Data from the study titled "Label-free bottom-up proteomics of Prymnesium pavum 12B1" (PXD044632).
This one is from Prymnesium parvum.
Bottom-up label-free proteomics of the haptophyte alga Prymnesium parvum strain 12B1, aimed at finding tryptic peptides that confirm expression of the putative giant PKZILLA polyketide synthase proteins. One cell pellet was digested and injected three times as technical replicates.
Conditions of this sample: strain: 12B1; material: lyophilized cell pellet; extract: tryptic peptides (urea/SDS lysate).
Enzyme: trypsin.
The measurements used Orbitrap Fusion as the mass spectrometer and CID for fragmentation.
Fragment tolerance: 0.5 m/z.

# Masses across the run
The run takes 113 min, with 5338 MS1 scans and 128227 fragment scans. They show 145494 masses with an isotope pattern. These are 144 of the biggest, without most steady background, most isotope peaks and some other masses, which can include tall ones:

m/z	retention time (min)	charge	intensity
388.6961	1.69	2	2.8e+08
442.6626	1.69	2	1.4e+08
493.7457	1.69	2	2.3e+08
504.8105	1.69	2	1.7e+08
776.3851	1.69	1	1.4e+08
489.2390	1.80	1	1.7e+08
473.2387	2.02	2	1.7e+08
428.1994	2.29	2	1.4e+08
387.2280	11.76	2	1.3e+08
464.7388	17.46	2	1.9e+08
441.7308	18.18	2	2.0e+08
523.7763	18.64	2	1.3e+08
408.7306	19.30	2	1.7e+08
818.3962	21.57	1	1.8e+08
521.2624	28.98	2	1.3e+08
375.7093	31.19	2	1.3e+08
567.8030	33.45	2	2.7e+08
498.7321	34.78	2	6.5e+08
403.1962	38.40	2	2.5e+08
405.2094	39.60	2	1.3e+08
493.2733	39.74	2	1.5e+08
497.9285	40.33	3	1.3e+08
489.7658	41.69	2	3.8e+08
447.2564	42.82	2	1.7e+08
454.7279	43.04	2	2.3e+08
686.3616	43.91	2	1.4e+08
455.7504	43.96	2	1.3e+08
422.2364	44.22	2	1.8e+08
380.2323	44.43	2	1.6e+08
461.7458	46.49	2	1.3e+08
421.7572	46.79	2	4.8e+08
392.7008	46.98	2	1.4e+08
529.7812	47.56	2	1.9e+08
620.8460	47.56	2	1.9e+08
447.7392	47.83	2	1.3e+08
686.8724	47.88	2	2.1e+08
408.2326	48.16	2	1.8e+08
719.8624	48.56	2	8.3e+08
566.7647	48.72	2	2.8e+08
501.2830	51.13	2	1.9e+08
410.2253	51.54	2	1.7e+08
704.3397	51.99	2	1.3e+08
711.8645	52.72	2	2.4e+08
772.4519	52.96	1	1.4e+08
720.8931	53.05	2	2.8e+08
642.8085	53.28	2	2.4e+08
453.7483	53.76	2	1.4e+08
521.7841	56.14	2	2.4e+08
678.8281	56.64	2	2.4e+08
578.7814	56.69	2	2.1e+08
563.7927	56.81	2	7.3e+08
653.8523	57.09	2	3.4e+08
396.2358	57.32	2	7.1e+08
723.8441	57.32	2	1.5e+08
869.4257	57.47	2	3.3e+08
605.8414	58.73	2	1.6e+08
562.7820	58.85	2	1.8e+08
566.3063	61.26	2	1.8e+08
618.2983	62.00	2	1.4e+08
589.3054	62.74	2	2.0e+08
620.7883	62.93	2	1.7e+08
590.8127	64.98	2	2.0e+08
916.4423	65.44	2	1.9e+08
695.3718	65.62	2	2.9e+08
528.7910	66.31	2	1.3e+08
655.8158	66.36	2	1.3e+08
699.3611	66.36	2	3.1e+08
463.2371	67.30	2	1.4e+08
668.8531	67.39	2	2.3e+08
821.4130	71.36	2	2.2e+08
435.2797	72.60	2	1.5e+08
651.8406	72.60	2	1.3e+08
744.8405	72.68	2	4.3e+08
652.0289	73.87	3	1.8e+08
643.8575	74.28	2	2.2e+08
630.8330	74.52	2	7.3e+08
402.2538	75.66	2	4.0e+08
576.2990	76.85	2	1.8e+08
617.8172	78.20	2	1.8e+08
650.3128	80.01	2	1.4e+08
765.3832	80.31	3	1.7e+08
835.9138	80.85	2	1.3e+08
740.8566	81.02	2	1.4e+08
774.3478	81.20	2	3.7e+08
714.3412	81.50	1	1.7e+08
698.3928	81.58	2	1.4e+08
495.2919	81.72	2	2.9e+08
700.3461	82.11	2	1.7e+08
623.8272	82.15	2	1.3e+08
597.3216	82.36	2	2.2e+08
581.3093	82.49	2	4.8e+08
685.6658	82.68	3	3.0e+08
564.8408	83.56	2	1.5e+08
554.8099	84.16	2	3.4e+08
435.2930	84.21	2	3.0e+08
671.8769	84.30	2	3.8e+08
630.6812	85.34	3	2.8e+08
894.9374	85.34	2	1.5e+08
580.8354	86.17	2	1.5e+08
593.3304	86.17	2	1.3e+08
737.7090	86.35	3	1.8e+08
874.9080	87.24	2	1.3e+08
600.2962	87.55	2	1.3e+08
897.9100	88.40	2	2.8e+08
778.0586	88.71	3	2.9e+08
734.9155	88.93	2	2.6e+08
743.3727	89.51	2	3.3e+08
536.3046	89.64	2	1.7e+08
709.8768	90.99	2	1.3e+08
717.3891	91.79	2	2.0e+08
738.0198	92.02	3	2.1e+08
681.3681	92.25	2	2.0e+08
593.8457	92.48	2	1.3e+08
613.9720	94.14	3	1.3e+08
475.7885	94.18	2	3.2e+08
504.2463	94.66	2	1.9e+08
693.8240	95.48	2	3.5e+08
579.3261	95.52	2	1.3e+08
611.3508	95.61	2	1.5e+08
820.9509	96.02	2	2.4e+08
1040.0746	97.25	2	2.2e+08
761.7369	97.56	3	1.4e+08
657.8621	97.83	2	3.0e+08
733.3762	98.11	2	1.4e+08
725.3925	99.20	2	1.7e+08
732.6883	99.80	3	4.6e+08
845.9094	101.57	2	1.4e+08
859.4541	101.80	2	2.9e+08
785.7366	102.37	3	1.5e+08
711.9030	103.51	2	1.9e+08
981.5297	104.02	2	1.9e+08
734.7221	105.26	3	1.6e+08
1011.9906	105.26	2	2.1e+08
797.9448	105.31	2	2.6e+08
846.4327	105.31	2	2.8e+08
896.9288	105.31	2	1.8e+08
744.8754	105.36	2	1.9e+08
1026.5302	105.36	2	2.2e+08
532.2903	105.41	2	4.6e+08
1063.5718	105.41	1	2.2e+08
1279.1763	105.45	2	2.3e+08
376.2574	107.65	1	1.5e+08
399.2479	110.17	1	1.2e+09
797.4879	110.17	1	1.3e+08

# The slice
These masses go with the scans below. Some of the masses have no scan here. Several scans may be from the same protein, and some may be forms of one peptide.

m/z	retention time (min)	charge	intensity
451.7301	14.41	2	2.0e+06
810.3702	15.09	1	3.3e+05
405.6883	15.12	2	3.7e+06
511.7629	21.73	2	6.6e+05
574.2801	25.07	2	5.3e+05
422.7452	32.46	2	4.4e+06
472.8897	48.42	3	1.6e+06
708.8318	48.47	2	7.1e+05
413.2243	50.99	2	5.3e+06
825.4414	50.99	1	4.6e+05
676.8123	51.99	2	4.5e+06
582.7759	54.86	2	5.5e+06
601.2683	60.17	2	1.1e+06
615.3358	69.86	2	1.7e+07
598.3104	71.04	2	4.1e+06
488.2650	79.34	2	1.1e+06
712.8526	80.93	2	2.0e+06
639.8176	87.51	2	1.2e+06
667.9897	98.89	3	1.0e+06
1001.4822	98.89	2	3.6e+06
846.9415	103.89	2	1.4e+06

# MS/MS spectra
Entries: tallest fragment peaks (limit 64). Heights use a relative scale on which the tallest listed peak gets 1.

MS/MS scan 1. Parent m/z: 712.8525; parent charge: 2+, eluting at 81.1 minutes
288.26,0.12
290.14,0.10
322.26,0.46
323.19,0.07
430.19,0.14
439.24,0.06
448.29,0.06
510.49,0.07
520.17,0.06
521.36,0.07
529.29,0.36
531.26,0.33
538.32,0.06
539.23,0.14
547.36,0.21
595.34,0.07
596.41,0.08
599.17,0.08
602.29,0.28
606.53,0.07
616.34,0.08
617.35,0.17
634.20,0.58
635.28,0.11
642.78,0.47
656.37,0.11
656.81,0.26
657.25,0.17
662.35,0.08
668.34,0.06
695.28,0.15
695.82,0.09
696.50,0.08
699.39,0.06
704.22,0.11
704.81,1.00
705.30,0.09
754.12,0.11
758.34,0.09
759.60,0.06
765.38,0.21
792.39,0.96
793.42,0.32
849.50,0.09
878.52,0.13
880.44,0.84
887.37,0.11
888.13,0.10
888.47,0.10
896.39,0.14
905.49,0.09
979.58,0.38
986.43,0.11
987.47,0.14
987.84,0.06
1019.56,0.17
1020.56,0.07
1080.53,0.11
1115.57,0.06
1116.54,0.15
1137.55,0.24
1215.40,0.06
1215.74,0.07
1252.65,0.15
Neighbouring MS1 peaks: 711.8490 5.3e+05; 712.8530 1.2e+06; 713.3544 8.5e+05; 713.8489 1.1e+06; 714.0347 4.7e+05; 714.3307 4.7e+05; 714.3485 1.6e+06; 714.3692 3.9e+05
Rank 1: IPVEVEYGSEFR [0.90]
Source protein: Glutamine--fructose-6-phosphate aminotransferase [isomerizing] (AB1Y20_008661, A0AB34IR50)
Peaks accounted for: 322.26: y2, 595.34: y5, 758.34: y6, 986.43: y8, 1115.57: y9, 656.37: y11 2+, 439.24: b4, 510.49: a5, 887.37: y7 or b8, 704.81: prec-NH3 2+

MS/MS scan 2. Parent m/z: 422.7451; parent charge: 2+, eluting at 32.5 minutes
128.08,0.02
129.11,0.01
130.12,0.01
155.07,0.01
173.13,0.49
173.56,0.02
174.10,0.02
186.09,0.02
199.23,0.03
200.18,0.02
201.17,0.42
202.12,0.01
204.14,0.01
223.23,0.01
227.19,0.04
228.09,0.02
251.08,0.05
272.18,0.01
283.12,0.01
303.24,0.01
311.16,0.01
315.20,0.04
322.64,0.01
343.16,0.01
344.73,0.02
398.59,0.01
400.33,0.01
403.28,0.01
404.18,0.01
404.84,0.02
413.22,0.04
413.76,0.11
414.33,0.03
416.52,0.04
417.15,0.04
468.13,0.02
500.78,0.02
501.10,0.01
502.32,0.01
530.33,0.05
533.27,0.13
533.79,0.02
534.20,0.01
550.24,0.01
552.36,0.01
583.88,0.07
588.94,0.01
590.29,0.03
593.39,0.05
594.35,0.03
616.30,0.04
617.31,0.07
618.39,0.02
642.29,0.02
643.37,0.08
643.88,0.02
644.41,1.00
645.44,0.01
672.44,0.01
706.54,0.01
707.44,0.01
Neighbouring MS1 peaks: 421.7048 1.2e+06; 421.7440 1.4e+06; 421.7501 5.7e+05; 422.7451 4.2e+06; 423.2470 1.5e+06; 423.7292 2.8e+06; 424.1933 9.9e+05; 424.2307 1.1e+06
Rank 1: TVNINVGK [0.95]
Source protein: Glutamate synthase (AB1Y20_009797, A0AB34K6B4)
Peaks accounted for: 530.33: y5, 644.41: y6, 201.17: b2, 315.20: b3, 186.09: y2-H2O, 173.13: a2, 413.76: prec-H2O 2+, 645.44: y6 M+1

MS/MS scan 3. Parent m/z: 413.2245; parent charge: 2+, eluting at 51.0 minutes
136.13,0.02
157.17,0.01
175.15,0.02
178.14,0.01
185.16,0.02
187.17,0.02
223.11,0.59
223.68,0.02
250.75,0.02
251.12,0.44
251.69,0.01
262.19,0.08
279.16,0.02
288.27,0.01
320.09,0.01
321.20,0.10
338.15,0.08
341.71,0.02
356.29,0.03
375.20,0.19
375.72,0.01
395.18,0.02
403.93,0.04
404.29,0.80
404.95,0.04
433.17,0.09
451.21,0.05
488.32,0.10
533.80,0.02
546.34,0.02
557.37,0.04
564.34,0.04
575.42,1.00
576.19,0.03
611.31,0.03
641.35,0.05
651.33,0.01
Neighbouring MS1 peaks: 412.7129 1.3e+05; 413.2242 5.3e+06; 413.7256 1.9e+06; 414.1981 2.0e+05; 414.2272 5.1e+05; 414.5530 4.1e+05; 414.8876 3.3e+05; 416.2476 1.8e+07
Rank 1: SYSILSR [0.99]
Source protein: Glutamate synthase (AB1Y20_009797, A0AB34K6B4)
Peaks accounted for: 175.15: y1, 262.19: y2, 375.20: y3, 488.32: y4, 575.42: y5, 251.12: b2, 338.15: b3, 451.21: b4, 564.34: b5, 651.33: b6, 557.37: y5-H2O, 279.16: y5-H2O 2+, 321.20: b3-NH3, 433.17: b4-H2O, 546.34: b5-H2O, 223.11: a2, 404.29: prec-H2O 2+

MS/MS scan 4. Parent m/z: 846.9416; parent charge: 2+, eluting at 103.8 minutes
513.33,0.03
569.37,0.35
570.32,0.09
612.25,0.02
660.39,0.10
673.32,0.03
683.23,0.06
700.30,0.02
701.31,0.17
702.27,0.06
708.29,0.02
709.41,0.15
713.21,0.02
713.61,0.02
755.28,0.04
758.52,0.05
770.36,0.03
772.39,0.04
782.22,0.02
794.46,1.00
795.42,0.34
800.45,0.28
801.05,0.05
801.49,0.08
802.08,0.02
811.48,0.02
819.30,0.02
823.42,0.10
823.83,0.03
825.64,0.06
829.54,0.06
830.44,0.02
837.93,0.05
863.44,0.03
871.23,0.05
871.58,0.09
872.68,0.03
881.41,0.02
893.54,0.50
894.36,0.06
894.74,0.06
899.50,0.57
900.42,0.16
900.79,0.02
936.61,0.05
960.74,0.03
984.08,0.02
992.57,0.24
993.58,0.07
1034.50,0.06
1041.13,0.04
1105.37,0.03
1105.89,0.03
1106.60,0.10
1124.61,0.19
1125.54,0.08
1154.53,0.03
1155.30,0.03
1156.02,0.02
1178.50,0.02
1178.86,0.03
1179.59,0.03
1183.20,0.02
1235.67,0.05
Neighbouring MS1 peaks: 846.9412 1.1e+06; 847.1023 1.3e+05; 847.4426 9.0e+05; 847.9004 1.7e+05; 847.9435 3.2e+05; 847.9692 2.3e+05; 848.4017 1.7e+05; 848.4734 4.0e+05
Rank 1: AWAEGWVVPQPPSIR [0.99]
Source protein: Glutamate synthase (AB1Y20_009797, A0AB34K6B4)
Peaks accounted for: 569.37: y5, 794.46: y7, 893.54: y8, 992.57: y9, 1235.67: y11, 811.48: y14 2+, 701.31: b6, 800.45: b7, 899.50: b8, 1124.61: b10, 709.41: y13-H2O 2+, 881.41: b8-H2O, 1106.60: b10-H2O, 673.32: a6, 772.39: a7, 570.32: y5 M+1, 702.27: b6 M+1, 795.42: y7 M+1, 894.36: y8 M+1, 900.42: b8 M+1, 993.58: y9 M+1, 1125.54: b10 M+1

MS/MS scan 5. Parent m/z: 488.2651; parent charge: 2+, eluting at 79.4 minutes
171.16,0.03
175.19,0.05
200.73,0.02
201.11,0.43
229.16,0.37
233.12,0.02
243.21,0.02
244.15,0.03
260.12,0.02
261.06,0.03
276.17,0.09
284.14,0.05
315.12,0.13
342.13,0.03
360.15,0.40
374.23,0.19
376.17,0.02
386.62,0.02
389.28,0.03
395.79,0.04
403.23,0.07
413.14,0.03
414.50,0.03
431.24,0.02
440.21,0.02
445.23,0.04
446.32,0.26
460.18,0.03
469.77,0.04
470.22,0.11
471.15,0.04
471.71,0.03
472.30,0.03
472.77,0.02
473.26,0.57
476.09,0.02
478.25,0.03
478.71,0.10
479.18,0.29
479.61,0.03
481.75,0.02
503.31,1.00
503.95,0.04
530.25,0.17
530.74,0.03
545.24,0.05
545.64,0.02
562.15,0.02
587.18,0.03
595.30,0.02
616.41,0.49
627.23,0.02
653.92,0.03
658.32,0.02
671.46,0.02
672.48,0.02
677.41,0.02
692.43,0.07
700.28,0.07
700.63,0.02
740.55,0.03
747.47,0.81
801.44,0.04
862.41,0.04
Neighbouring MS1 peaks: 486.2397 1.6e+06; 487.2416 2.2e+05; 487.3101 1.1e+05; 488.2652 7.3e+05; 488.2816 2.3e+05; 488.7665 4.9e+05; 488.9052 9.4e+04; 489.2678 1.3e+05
Rank 1: DIMLGGLTR [0.99]
Source protein: Glutamine--fructose-6-phosphate aminotransferase [isomerizing] (AB1Y20_008661, A0AB34IR50)
Peaks accounted for: 175.19: y1, 276.17: y2, 389.28: y3, 446.32: y4, 503.31: y5, 616.41: y6, 747.47: y7, 374.23: y7 2+, 229.16: b2, 360.15: b3, 473.26: b4, 530.25: b5, 801.44: b8, 342.13: b3-H2O, 201.11: a2, 445.23: a4, 479.18: prec-H2O 2+

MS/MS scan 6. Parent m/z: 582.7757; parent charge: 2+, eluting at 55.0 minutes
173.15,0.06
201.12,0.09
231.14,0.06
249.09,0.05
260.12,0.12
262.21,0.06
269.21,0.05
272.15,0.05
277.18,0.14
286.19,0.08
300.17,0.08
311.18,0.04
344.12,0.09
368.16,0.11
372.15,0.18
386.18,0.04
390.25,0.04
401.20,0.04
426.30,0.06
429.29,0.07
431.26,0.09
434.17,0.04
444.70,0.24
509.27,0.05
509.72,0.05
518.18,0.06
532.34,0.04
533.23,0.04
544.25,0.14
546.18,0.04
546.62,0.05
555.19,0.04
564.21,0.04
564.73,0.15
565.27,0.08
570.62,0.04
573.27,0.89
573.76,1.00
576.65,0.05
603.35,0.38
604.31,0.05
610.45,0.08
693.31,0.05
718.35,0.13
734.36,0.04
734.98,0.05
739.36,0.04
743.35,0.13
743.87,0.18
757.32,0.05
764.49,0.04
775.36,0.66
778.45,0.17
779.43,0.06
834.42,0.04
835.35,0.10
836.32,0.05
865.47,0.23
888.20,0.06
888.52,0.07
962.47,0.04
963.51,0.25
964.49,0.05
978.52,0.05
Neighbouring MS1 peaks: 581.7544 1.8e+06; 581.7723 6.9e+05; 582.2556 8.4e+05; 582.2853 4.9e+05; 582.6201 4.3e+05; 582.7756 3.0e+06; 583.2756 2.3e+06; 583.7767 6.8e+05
Rank 1: EFIGDGDGNLK [0.99]
Source protein: Glutamate synthase (AB1Y20_009797, A0AB34K6B4)
Peaks accounted for: 260.12: y2, 431.26: y4, 603.35: y6, 718.35: y7, 775.36: y8, 888.52: y9, 444.70: y9 2+, 277.18: b2, 390.25: b3, 734.36: b7, 757.32: y8-H2O, 372.15: b3-H2O, 429.29: b4-H2O, 544.25: b5-H2O, 249.09: a2, 573.76: prec-H2O 2+, 604.31: y6 M+1

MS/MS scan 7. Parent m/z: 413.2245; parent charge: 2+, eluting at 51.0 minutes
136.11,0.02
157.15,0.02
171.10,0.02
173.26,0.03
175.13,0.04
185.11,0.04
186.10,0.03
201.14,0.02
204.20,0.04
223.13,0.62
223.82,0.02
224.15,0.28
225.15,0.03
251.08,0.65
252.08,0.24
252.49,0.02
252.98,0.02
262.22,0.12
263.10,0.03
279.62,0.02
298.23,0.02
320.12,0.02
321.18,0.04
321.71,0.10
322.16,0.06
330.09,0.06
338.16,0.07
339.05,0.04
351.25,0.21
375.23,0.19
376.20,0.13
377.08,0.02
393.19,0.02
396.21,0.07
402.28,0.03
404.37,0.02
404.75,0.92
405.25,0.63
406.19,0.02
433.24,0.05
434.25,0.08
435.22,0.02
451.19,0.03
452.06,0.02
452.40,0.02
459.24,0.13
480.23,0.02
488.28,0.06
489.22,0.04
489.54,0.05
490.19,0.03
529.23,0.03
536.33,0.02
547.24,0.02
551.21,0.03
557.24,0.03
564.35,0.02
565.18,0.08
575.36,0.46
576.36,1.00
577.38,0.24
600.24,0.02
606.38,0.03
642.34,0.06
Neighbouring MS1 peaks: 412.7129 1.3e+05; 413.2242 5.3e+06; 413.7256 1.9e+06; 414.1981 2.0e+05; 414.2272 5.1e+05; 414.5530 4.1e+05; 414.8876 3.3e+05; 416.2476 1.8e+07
The same precursor as scan 3 and at about the same time. Recurring here: that scan's b3, b4, b5, y1, y2, y3, y4 and y5.
Rank 1: SYSILSR [0.99]
Source protein: Glutamate synthase (AB1Y20_009797, A0AB34K6B4)
Peaks accounted for: 175.13: y1, 262.22: y2, 375.23: y3, 488.28: y4, 575.36: y5, 251.08: b2, 338.16: b3, 451.19: b4, 564.35: b5, 157.15: y1-H2O, 320.12: b3-H2O, 433.24: b4-H2O, 223.13: a2, 136.11: immonium Y

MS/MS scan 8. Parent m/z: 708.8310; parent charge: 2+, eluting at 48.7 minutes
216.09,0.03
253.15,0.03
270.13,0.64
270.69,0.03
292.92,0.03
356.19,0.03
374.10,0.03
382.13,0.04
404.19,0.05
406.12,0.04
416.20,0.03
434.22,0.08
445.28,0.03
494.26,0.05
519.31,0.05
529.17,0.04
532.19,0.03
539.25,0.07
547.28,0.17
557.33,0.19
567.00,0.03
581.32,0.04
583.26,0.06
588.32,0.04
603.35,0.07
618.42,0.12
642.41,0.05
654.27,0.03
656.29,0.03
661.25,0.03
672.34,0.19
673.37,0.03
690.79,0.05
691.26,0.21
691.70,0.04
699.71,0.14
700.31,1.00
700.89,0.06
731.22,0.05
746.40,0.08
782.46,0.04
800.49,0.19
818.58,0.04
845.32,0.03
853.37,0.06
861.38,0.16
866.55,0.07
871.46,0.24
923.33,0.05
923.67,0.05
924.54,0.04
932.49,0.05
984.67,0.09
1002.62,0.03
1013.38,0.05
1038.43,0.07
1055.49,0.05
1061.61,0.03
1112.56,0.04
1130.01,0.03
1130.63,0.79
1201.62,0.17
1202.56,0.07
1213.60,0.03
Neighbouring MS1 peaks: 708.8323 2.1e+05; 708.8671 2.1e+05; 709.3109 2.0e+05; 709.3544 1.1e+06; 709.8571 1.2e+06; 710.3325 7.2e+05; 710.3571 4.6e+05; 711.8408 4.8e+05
Rank 1: SKYDGSFIDAEGK [0.99]
Source protein: Glutamate synthase (AB1Y20_009797, A0AB34K6B4)
Peaks accounted for: 404.19: y4, 519.31: y5, 866.55: y8, 1038.43: y10, 1201.62: y11, 216.09: b2, 494.26: b4, 1013.38: b9, 1213.60: b11, 700.31: prec-H2O 2+, 1202.56: y11 M+1

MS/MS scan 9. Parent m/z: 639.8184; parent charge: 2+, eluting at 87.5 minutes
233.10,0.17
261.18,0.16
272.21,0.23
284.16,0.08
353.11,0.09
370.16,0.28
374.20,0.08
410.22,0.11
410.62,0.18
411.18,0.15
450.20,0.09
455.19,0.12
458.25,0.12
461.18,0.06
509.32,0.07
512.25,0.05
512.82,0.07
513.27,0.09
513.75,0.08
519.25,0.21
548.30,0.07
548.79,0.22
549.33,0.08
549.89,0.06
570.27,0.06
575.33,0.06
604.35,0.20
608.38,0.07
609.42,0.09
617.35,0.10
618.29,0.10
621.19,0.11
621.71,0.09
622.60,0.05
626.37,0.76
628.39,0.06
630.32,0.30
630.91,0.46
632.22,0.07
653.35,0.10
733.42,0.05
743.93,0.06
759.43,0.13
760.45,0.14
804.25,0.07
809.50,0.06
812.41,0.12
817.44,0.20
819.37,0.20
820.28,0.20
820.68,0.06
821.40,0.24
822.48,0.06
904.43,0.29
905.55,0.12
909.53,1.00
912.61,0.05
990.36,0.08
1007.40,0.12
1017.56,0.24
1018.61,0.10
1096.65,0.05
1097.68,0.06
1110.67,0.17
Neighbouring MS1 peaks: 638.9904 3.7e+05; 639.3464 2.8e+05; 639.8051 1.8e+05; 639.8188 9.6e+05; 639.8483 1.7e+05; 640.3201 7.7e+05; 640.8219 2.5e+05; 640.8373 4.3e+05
Rank 1: APSNPWPAWPR [0.99]
Source protein: Glutamate synthase (AB1Y20_009797, A0AB34K6B4)
Peaks accounted for: 272.21: y2, 458.25: y3, 626.37: y5, 812.41: y6, 909.53: y7, 455.19: y7 2+, 1110.67: y9, 604.35: y10 2+, 370.16: b4, 653.35: b6, 821.40: b8, 1007.40: b9, 608.38: y5-H2O, 353.11: b4-NH3, 450.20: b5-NH3, 733.42: b7-NH3, 630.91: prec-H2O 2+, 822.48: b8 M+1

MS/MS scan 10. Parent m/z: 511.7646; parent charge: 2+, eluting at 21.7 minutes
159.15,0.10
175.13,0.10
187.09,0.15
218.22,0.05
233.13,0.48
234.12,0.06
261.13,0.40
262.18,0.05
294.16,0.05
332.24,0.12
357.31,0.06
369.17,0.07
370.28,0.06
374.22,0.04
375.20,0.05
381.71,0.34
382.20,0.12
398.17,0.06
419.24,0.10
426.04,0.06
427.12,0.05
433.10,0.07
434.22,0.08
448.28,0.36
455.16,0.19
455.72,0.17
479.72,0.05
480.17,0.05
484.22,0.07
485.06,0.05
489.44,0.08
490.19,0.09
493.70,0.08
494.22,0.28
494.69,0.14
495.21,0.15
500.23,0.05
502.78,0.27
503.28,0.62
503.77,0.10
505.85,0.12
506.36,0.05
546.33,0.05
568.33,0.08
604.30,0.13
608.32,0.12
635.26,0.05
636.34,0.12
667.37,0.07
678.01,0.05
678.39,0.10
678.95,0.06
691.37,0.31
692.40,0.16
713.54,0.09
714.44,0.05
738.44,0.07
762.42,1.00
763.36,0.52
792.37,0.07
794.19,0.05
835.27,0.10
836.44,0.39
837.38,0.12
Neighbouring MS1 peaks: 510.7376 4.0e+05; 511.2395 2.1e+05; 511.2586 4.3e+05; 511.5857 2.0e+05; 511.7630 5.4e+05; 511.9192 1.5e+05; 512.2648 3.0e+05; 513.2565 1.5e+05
Rank 1: LFASDDAKR [0.99]
Source protein: Glutamate synthase (AB1Y20_009797, A0AB34K6B4)
Peaks accounted for: 175.13: y1, 374.22: y3, 489.44: y4, 604.30: y5, 691.37: y6, 762.42: y7, 381.71: y7 2+, 455.16: y8 2+, 261.13: b2, 332.24: b3, 419.24: b4, 357.31: y3-NH3, 233.13: a2, 502.78: prec-H2O 2+, 692.40: y6 M+1, 763.36: y7 M+1

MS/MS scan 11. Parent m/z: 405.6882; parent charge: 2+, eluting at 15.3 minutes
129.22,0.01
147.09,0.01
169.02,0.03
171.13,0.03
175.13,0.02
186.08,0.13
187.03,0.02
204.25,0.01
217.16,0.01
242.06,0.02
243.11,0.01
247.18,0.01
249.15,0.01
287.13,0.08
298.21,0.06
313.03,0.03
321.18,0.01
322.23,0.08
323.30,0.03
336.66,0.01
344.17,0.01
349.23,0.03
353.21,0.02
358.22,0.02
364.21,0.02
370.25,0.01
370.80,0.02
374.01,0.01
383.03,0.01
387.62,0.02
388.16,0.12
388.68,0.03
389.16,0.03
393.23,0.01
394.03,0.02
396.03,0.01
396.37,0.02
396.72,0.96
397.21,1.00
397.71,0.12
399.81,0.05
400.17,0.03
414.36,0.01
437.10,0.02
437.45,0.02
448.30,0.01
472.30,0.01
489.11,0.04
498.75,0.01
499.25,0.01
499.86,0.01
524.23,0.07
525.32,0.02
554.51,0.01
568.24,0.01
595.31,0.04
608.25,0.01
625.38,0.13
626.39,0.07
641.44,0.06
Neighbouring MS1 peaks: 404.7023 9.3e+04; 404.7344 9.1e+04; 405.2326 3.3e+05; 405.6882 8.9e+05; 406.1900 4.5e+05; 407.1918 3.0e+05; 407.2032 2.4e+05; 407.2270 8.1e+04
Rank 1: ANTSDFR [0.99]
Source protein: Glutamate synthase (AB1Y20_009797, A0AB34K6B4)
Peaks accounted for: 175.13: y1, 322.23: y2, 524.23: y4, 625.38: y5, 186.08: b2, 287.13: b3, 489.11: b5, 169.02: b2-NH3, 396.72: prec-H2O 2+, 525.32: y4 M+1, 626.39: y5 M+1

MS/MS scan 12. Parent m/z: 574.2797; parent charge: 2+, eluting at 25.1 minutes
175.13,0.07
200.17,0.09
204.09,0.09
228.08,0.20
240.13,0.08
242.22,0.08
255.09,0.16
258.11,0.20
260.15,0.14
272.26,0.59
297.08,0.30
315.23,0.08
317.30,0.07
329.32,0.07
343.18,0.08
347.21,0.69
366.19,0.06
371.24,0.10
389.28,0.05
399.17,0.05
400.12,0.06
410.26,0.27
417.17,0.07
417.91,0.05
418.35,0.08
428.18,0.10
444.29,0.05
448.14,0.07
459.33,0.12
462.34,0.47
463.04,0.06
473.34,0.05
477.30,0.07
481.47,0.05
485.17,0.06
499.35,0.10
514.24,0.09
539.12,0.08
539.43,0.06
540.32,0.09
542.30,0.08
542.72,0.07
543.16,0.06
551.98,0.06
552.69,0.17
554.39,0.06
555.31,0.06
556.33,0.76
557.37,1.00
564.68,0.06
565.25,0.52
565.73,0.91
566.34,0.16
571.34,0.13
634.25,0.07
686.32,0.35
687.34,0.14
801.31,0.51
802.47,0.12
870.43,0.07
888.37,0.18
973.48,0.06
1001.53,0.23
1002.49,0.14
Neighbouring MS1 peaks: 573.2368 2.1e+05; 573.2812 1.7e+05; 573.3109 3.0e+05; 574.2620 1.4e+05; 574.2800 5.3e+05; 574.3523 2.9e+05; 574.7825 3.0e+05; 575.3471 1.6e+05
Rank 1: RGEIDDDSLK [0.99]
Source protein: Glutamine--fructose-6-phosphate aminotransferase [isomerizing] (AB1Y20_008661, A0AB34IR50)
Peaks accounted for: 260.15: y2, 347.21: y3, 462.34: y4, 343.18: b3, 571.34: b5, 686.32: b6, 801.31: b7, 888.37: b8, 1001.53: b9, 242.22: y2-H2O, 329.32: y3-H2O, 444.29: y4-H2O, 554.39: b5-NH3, 870.43: b8-H2O, 315.23: a3, 428.18: a4, 565.25: prec-H2O 2+, 687.34: b6 M+1, 802.47: b7 M+1, 1002.49: b9 M+1

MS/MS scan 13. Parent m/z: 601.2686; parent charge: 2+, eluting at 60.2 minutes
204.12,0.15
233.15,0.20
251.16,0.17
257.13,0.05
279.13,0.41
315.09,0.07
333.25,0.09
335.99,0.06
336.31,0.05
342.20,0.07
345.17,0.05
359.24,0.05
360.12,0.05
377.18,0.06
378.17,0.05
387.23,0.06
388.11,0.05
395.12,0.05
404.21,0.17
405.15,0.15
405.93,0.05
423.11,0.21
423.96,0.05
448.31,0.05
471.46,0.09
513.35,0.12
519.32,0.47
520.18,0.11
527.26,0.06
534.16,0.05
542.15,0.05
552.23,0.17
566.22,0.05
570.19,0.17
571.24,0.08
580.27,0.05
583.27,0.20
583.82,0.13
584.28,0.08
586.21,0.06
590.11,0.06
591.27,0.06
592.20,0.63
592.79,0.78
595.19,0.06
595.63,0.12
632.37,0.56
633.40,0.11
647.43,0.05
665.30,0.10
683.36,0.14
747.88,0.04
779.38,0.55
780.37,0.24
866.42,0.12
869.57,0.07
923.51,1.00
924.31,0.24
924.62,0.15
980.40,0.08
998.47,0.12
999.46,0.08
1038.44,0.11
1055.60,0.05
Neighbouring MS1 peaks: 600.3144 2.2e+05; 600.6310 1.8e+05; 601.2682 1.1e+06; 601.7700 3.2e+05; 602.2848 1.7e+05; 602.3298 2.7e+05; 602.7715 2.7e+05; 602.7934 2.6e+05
Compared with scan 8, this peptide measures about 215.12 Da lighter. The peaks in common include that scan's y4, y5, y8 and y10. Moved by the same mass: scan 8's b4 to 279.13 (b2 here), b11 to 998.47 (b9 here).
Rank 1: YDGSFIDAEGK [0.99]
Source protein: Glutamate synthase (AB1Y20_009797, A0AB34K6B4)
Peaks accounted for: 204.12: y2, 333.25: y3, 404.21: y4, 519.32: y5, 632.37: y6, 779.38: y7, 866.42: y8, 923.51: y9, 1038.44: y10, 279.13: b2, 335.99: b3, 423.11: b4, 570.19: b5, 683.36: b6, 998.47: b9, 315.09: y3-H2O, 387.23: y4-NH3, 552.23: b5-H2O, 665.30: b6-H2O, 980.40: b9-H2O, 251.16: a2, 395.12: a4, 592.20: prec-H2O 2+, 423.96: b4 M+1, 520.18: y5 M+1, 571.24: b5 M+1, 633.40: y6 M+1, 999.46: b9 M+1

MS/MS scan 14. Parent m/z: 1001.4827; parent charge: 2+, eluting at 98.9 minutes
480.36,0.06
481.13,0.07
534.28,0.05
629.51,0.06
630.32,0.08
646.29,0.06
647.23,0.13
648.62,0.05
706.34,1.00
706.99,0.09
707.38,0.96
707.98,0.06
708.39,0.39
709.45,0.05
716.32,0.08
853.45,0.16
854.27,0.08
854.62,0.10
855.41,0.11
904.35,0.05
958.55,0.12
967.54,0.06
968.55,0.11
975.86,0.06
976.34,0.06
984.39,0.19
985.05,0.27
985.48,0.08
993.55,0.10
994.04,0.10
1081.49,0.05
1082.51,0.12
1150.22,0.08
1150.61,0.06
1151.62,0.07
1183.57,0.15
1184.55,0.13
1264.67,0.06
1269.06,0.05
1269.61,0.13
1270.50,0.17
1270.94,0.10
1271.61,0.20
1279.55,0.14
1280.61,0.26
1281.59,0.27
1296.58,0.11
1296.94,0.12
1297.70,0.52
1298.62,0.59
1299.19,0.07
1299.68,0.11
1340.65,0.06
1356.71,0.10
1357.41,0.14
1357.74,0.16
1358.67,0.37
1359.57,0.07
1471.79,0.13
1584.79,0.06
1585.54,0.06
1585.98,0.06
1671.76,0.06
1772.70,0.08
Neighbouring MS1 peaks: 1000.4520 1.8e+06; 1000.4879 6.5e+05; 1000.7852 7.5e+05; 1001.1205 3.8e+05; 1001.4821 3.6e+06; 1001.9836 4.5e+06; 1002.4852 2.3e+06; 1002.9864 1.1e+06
Rank 1: AAYINLSSTNNFPEFTGR [0.90]
Source protein: Glutamate synthase (AB1Y20_009797, A0AB34K6B4)
Peaks accounted for: 480.36: y4, 706.34: y6, 853.45: y7, 967.54: y8, 1081.49: y9, 1269.61: y11, 1356.71: y12, 646.29: b6, 1296.58: b12, 629.51: b6-NH3, 716.32: b7-NH3, 904.35: b9-NH3, 1279.55: b12-NH3, 854.27: y7 M+1

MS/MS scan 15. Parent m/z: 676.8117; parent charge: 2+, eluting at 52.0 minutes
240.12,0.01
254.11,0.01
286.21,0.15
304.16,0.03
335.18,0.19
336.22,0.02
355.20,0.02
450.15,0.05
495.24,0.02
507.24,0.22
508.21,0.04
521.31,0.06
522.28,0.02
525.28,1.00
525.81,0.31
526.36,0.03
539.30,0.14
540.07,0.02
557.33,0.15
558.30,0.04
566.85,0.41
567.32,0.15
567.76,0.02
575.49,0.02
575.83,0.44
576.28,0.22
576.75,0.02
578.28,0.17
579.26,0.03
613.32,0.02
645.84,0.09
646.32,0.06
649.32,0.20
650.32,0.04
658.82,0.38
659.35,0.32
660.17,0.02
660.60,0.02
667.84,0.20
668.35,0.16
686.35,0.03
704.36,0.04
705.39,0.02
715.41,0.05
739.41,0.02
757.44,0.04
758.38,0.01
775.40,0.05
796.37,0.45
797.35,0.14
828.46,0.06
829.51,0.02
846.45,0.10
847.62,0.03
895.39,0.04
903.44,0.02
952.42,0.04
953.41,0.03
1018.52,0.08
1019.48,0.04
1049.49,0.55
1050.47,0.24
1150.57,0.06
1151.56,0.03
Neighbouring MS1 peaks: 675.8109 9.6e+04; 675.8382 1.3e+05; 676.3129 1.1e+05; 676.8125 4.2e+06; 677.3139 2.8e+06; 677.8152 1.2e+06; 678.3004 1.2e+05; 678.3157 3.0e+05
Rank 1: TTTPGVFAAGDC(cam)R [0.99]
Source protein: Glutamate synthase (AB1Y20_009797, A0AB34K6B4)
Peaks accounted for: 335.18: y2, 450.15: y3, 507.24: y4, 578.28: y5, 649.32: y6, 796.37: y7, 895.39: y8, 952.42: y9, 1049.49: y10, 525.28: y10 2+, 575.83: y11 2+, 304.16: b3, 557.33: b6, 704.36: b7, 775.40: b8, 846.45: b9, 1018.52: b11, 566.85: y11-H2O 2+, 286.21: b3-H2O, 539.30: b6-H2O, 686.35: b7-H2O, 757.44: b8-H2O, 828.46: b9-H2O, 667.84: prec-H2O 2+, 508.21: y4 M+1, 558.30: b6 M+1, 579.26: y5 M+1, 650.32: y6 M+1, 705.39: b7 M+1, 797.35: y7 M+1, 829.51: b9-H2O M+1, 847.62: b9 M+1, 953.41: y9 M+1, 1019.48: b11 M+1, 1050.47: y10 M+1

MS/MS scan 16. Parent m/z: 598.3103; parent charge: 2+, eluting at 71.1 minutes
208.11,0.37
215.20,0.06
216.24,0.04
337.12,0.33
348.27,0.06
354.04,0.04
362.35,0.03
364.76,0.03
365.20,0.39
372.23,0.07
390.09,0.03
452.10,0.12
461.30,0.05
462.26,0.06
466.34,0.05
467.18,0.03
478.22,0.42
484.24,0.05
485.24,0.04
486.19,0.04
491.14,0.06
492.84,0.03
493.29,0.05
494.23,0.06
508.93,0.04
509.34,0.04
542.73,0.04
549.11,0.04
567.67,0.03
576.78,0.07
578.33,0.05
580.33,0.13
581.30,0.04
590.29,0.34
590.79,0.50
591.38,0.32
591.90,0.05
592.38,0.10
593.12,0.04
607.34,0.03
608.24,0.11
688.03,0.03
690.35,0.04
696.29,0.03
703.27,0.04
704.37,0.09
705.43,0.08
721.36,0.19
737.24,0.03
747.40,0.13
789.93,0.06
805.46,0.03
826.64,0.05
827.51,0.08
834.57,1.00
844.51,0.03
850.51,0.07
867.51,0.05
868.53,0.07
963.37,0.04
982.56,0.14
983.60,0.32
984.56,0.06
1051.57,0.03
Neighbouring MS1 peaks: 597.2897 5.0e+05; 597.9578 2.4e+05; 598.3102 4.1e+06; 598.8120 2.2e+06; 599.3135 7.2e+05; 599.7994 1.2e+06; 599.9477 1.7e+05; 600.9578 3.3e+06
Rank 1: LTDYLEINSK [0.90]
Source protein: Glutamate synthase (AB1Y20_009797, A0AB34K6B4)
Peaks accounted for: 348.27: y3, 461.30: y4, 590.29: y5, 703.27: y6, 215.20: b2, 493.29: b4

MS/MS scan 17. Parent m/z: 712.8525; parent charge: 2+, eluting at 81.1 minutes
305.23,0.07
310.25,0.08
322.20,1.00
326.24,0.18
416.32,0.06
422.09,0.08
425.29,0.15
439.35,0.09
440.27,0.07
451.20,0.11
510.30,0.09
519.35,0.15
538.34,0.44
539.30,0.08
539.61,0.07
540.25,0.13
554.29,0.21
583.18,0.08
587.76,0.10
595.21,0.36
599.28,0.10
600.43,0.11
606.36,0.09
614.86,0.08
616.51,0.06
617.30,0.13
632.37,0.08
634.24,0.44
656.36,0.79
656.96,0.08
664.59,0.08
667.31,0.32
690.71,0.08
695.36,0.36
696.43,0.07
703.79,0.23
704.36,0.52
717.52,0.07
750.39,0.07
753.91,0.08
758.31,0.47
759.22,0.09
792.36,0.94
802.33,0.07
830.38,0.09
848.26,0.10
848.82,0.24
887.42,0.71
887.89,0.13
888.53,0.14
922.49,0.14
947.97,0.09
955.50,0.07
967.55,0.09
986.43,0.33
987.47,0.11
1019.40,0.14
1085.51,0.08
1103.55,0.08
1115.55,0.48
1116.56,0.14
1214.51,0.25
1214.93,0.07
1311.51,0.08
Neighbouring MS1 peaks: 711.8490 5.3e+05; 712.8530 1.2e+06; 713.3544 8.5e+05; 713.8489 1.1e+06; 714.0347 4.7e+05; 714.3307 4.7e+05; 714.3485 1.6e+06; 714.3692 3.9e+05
Same precursor as scan 1 and at about the same time. Recurring here: scan 1's b4, y2, y5, y6, y8, y9 and y11 2+.
Rank 1: IPVEVEYGSEFR [0.99]
Source protein: Glutamine--fructose-6-phosphate aminotransferase [isomerizing] (AB1Y20_008661, A0AB34IR50)
Peaks accounted for: 322.20: y2, 451.20: y3, 595.21: y5, 758.31: y6, 887.42: y7, 986.43: y8, 1115.55: y9, 1214.51: y10, 1311.51: y11, 656.36: y11 2+, 310.25: b3, 439.35: b4, 667.31: b6, 830.38: b7, 1103.55: b10, 305.23: y2-NH3, 1085.51: b10-H2O, 510.30: a5, 802.33: a7, 538.34: b5 or y4, 703.79: prec-H2O 2+, 759.22: y6 M+1, 987.47: y8 M+1, 1116.56: y9 M+1

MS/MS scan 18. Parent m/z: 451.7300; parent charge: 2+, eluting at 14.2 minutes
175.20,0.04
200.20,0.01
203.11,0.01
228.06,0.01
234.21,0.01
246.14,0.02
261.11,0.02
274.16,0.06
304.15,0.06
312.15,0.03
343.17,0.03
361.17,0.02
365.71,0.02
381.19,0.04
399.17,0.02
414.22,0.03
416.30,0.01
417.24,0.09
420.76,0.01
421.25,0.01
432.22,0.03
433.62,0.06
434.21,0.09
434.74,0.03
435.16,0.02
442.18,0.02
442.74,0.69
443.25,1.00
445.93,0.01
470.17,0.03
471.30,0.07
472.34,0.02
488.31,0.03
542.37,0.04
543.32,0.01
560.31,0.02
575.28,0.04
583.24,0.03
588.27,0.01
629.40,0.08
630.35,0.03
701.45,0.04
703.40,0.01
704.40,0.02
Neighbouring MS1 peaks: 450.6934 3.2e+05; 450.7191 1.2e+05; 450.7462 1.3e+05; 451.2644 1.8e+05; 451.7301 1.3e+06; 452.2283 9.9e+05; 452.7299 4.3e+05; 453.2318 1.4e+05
Rank 1: DGTSAPINK [0.99]
Source protein: Glutamate synthase (AB1Y20_009797, A0AB34K6B4)
Peaks accounted for: 471.30: y4, 542.37: y5, 629.40: y6, 365.71: y7 2+, 274.16: b3, 432.22: b5, 343.17: b4-H2O, 414.22: b5-H2O, 442.74: prec-H2O 2+, 472.34: y4 M+1, 543.32: y5 M+1, 630.35: y6 M+1

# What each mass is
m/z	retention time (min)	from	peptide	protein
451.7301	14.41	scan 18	DGTSAPINK	Glutamate synthase (A0AB34K6B4)
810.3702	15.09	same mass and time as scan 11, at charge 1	ANTSDFR	Glutamate synthase (A0AB34K6B4)
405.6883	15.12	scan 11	ANTSDFR	Glutamate synthase (A0AB34K6B4)
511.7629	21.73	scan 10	LFASDDAKR	Glutamate synthase (A0AB34K6B4)
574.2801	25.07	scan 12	RGEIDDDSLK	Glutamine--fructose-6-phosphate aminotransferase [isomerizing] (A0AB34IR50)
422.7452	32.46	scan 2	TVNINVGK	Glutamate synthase (A0AB34K6B4)
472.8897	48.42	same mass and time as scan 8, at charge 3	SKYDGSFIDAEGK	Glutamate synthase (A0AB34K6B4)
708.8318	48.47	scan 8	SKYDGSFIDAEGK	Glutamate synthase (A0AB34K6B4)
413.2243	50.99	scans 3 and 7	SYSILSR	Glutamate synthase (A0AB34K6B4)
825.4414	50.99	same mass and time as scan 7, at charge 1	SYSILSR	Glutamate synthase (A0AB34K6B4)
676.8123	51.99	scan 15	TTTPGVFAAGDC(cam)R	Glutamate synthase (A0AB34K6B4)
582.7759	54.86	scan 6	EFIGDGDGNLK	Glutamate synthase (A0AB34K6B4)
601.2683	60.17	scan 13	YDGSFIDAEGK	Glutamate synthase (A0AB34K6B4)
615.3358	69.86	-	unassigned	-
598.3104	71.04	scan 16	LTDYLEINSK	Glutamate synthase (A0AB34K6B4)
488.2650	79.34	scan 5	DIMLGGLTR	Glutamine--fructose-6-phosphate aminotransferase [isomerizing] (A0AB34IR50)
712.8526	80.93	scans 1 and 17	IPVEVEYGSEFR	Glutamine--fructose-6-phosphate aminotransferase [isomerizing] (A0AB34IR50)
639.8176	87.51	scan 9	APSNPWPAWPR	Glutamate synthase (A0AB34K6B4)
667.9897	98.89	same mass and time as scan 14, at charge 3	AAYINLSSTNNFPEFTGR	Glutamate synthase (A0AB34K6B4)
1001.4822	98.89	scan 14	AAYINLSSTNNFPEFTGR	Glutamate synthase (A0AB34K6B4)
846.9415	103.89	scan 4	AWAEGWVVPQPPSIR	Glutamate synthase (A0AB34K6B4)

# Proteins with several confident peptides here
- Scans 1, 5, 12 and 17: 3 peptides of Glutamine--fructose-6-phosphate aminotransferase [isomerizing] (AB1Y20_008661, A0AB34IR50). These scans cover residues 15-23, 350-361 and 452-461 of its 638 residues.
- Scans 2, 3, 4, 6, 7, 8, 9, 10, 11, 13, 14, 15, 16 and 18: 13 peptides of Glutamate synthase (AB1Y20_009797, A0AB34K6B4). These scans cover residues 25-33, 54-63, 110-127, 159-173, 299-307, 312-324, 364-374, 395-412, 416-423 and 471-490 of its 520 residues.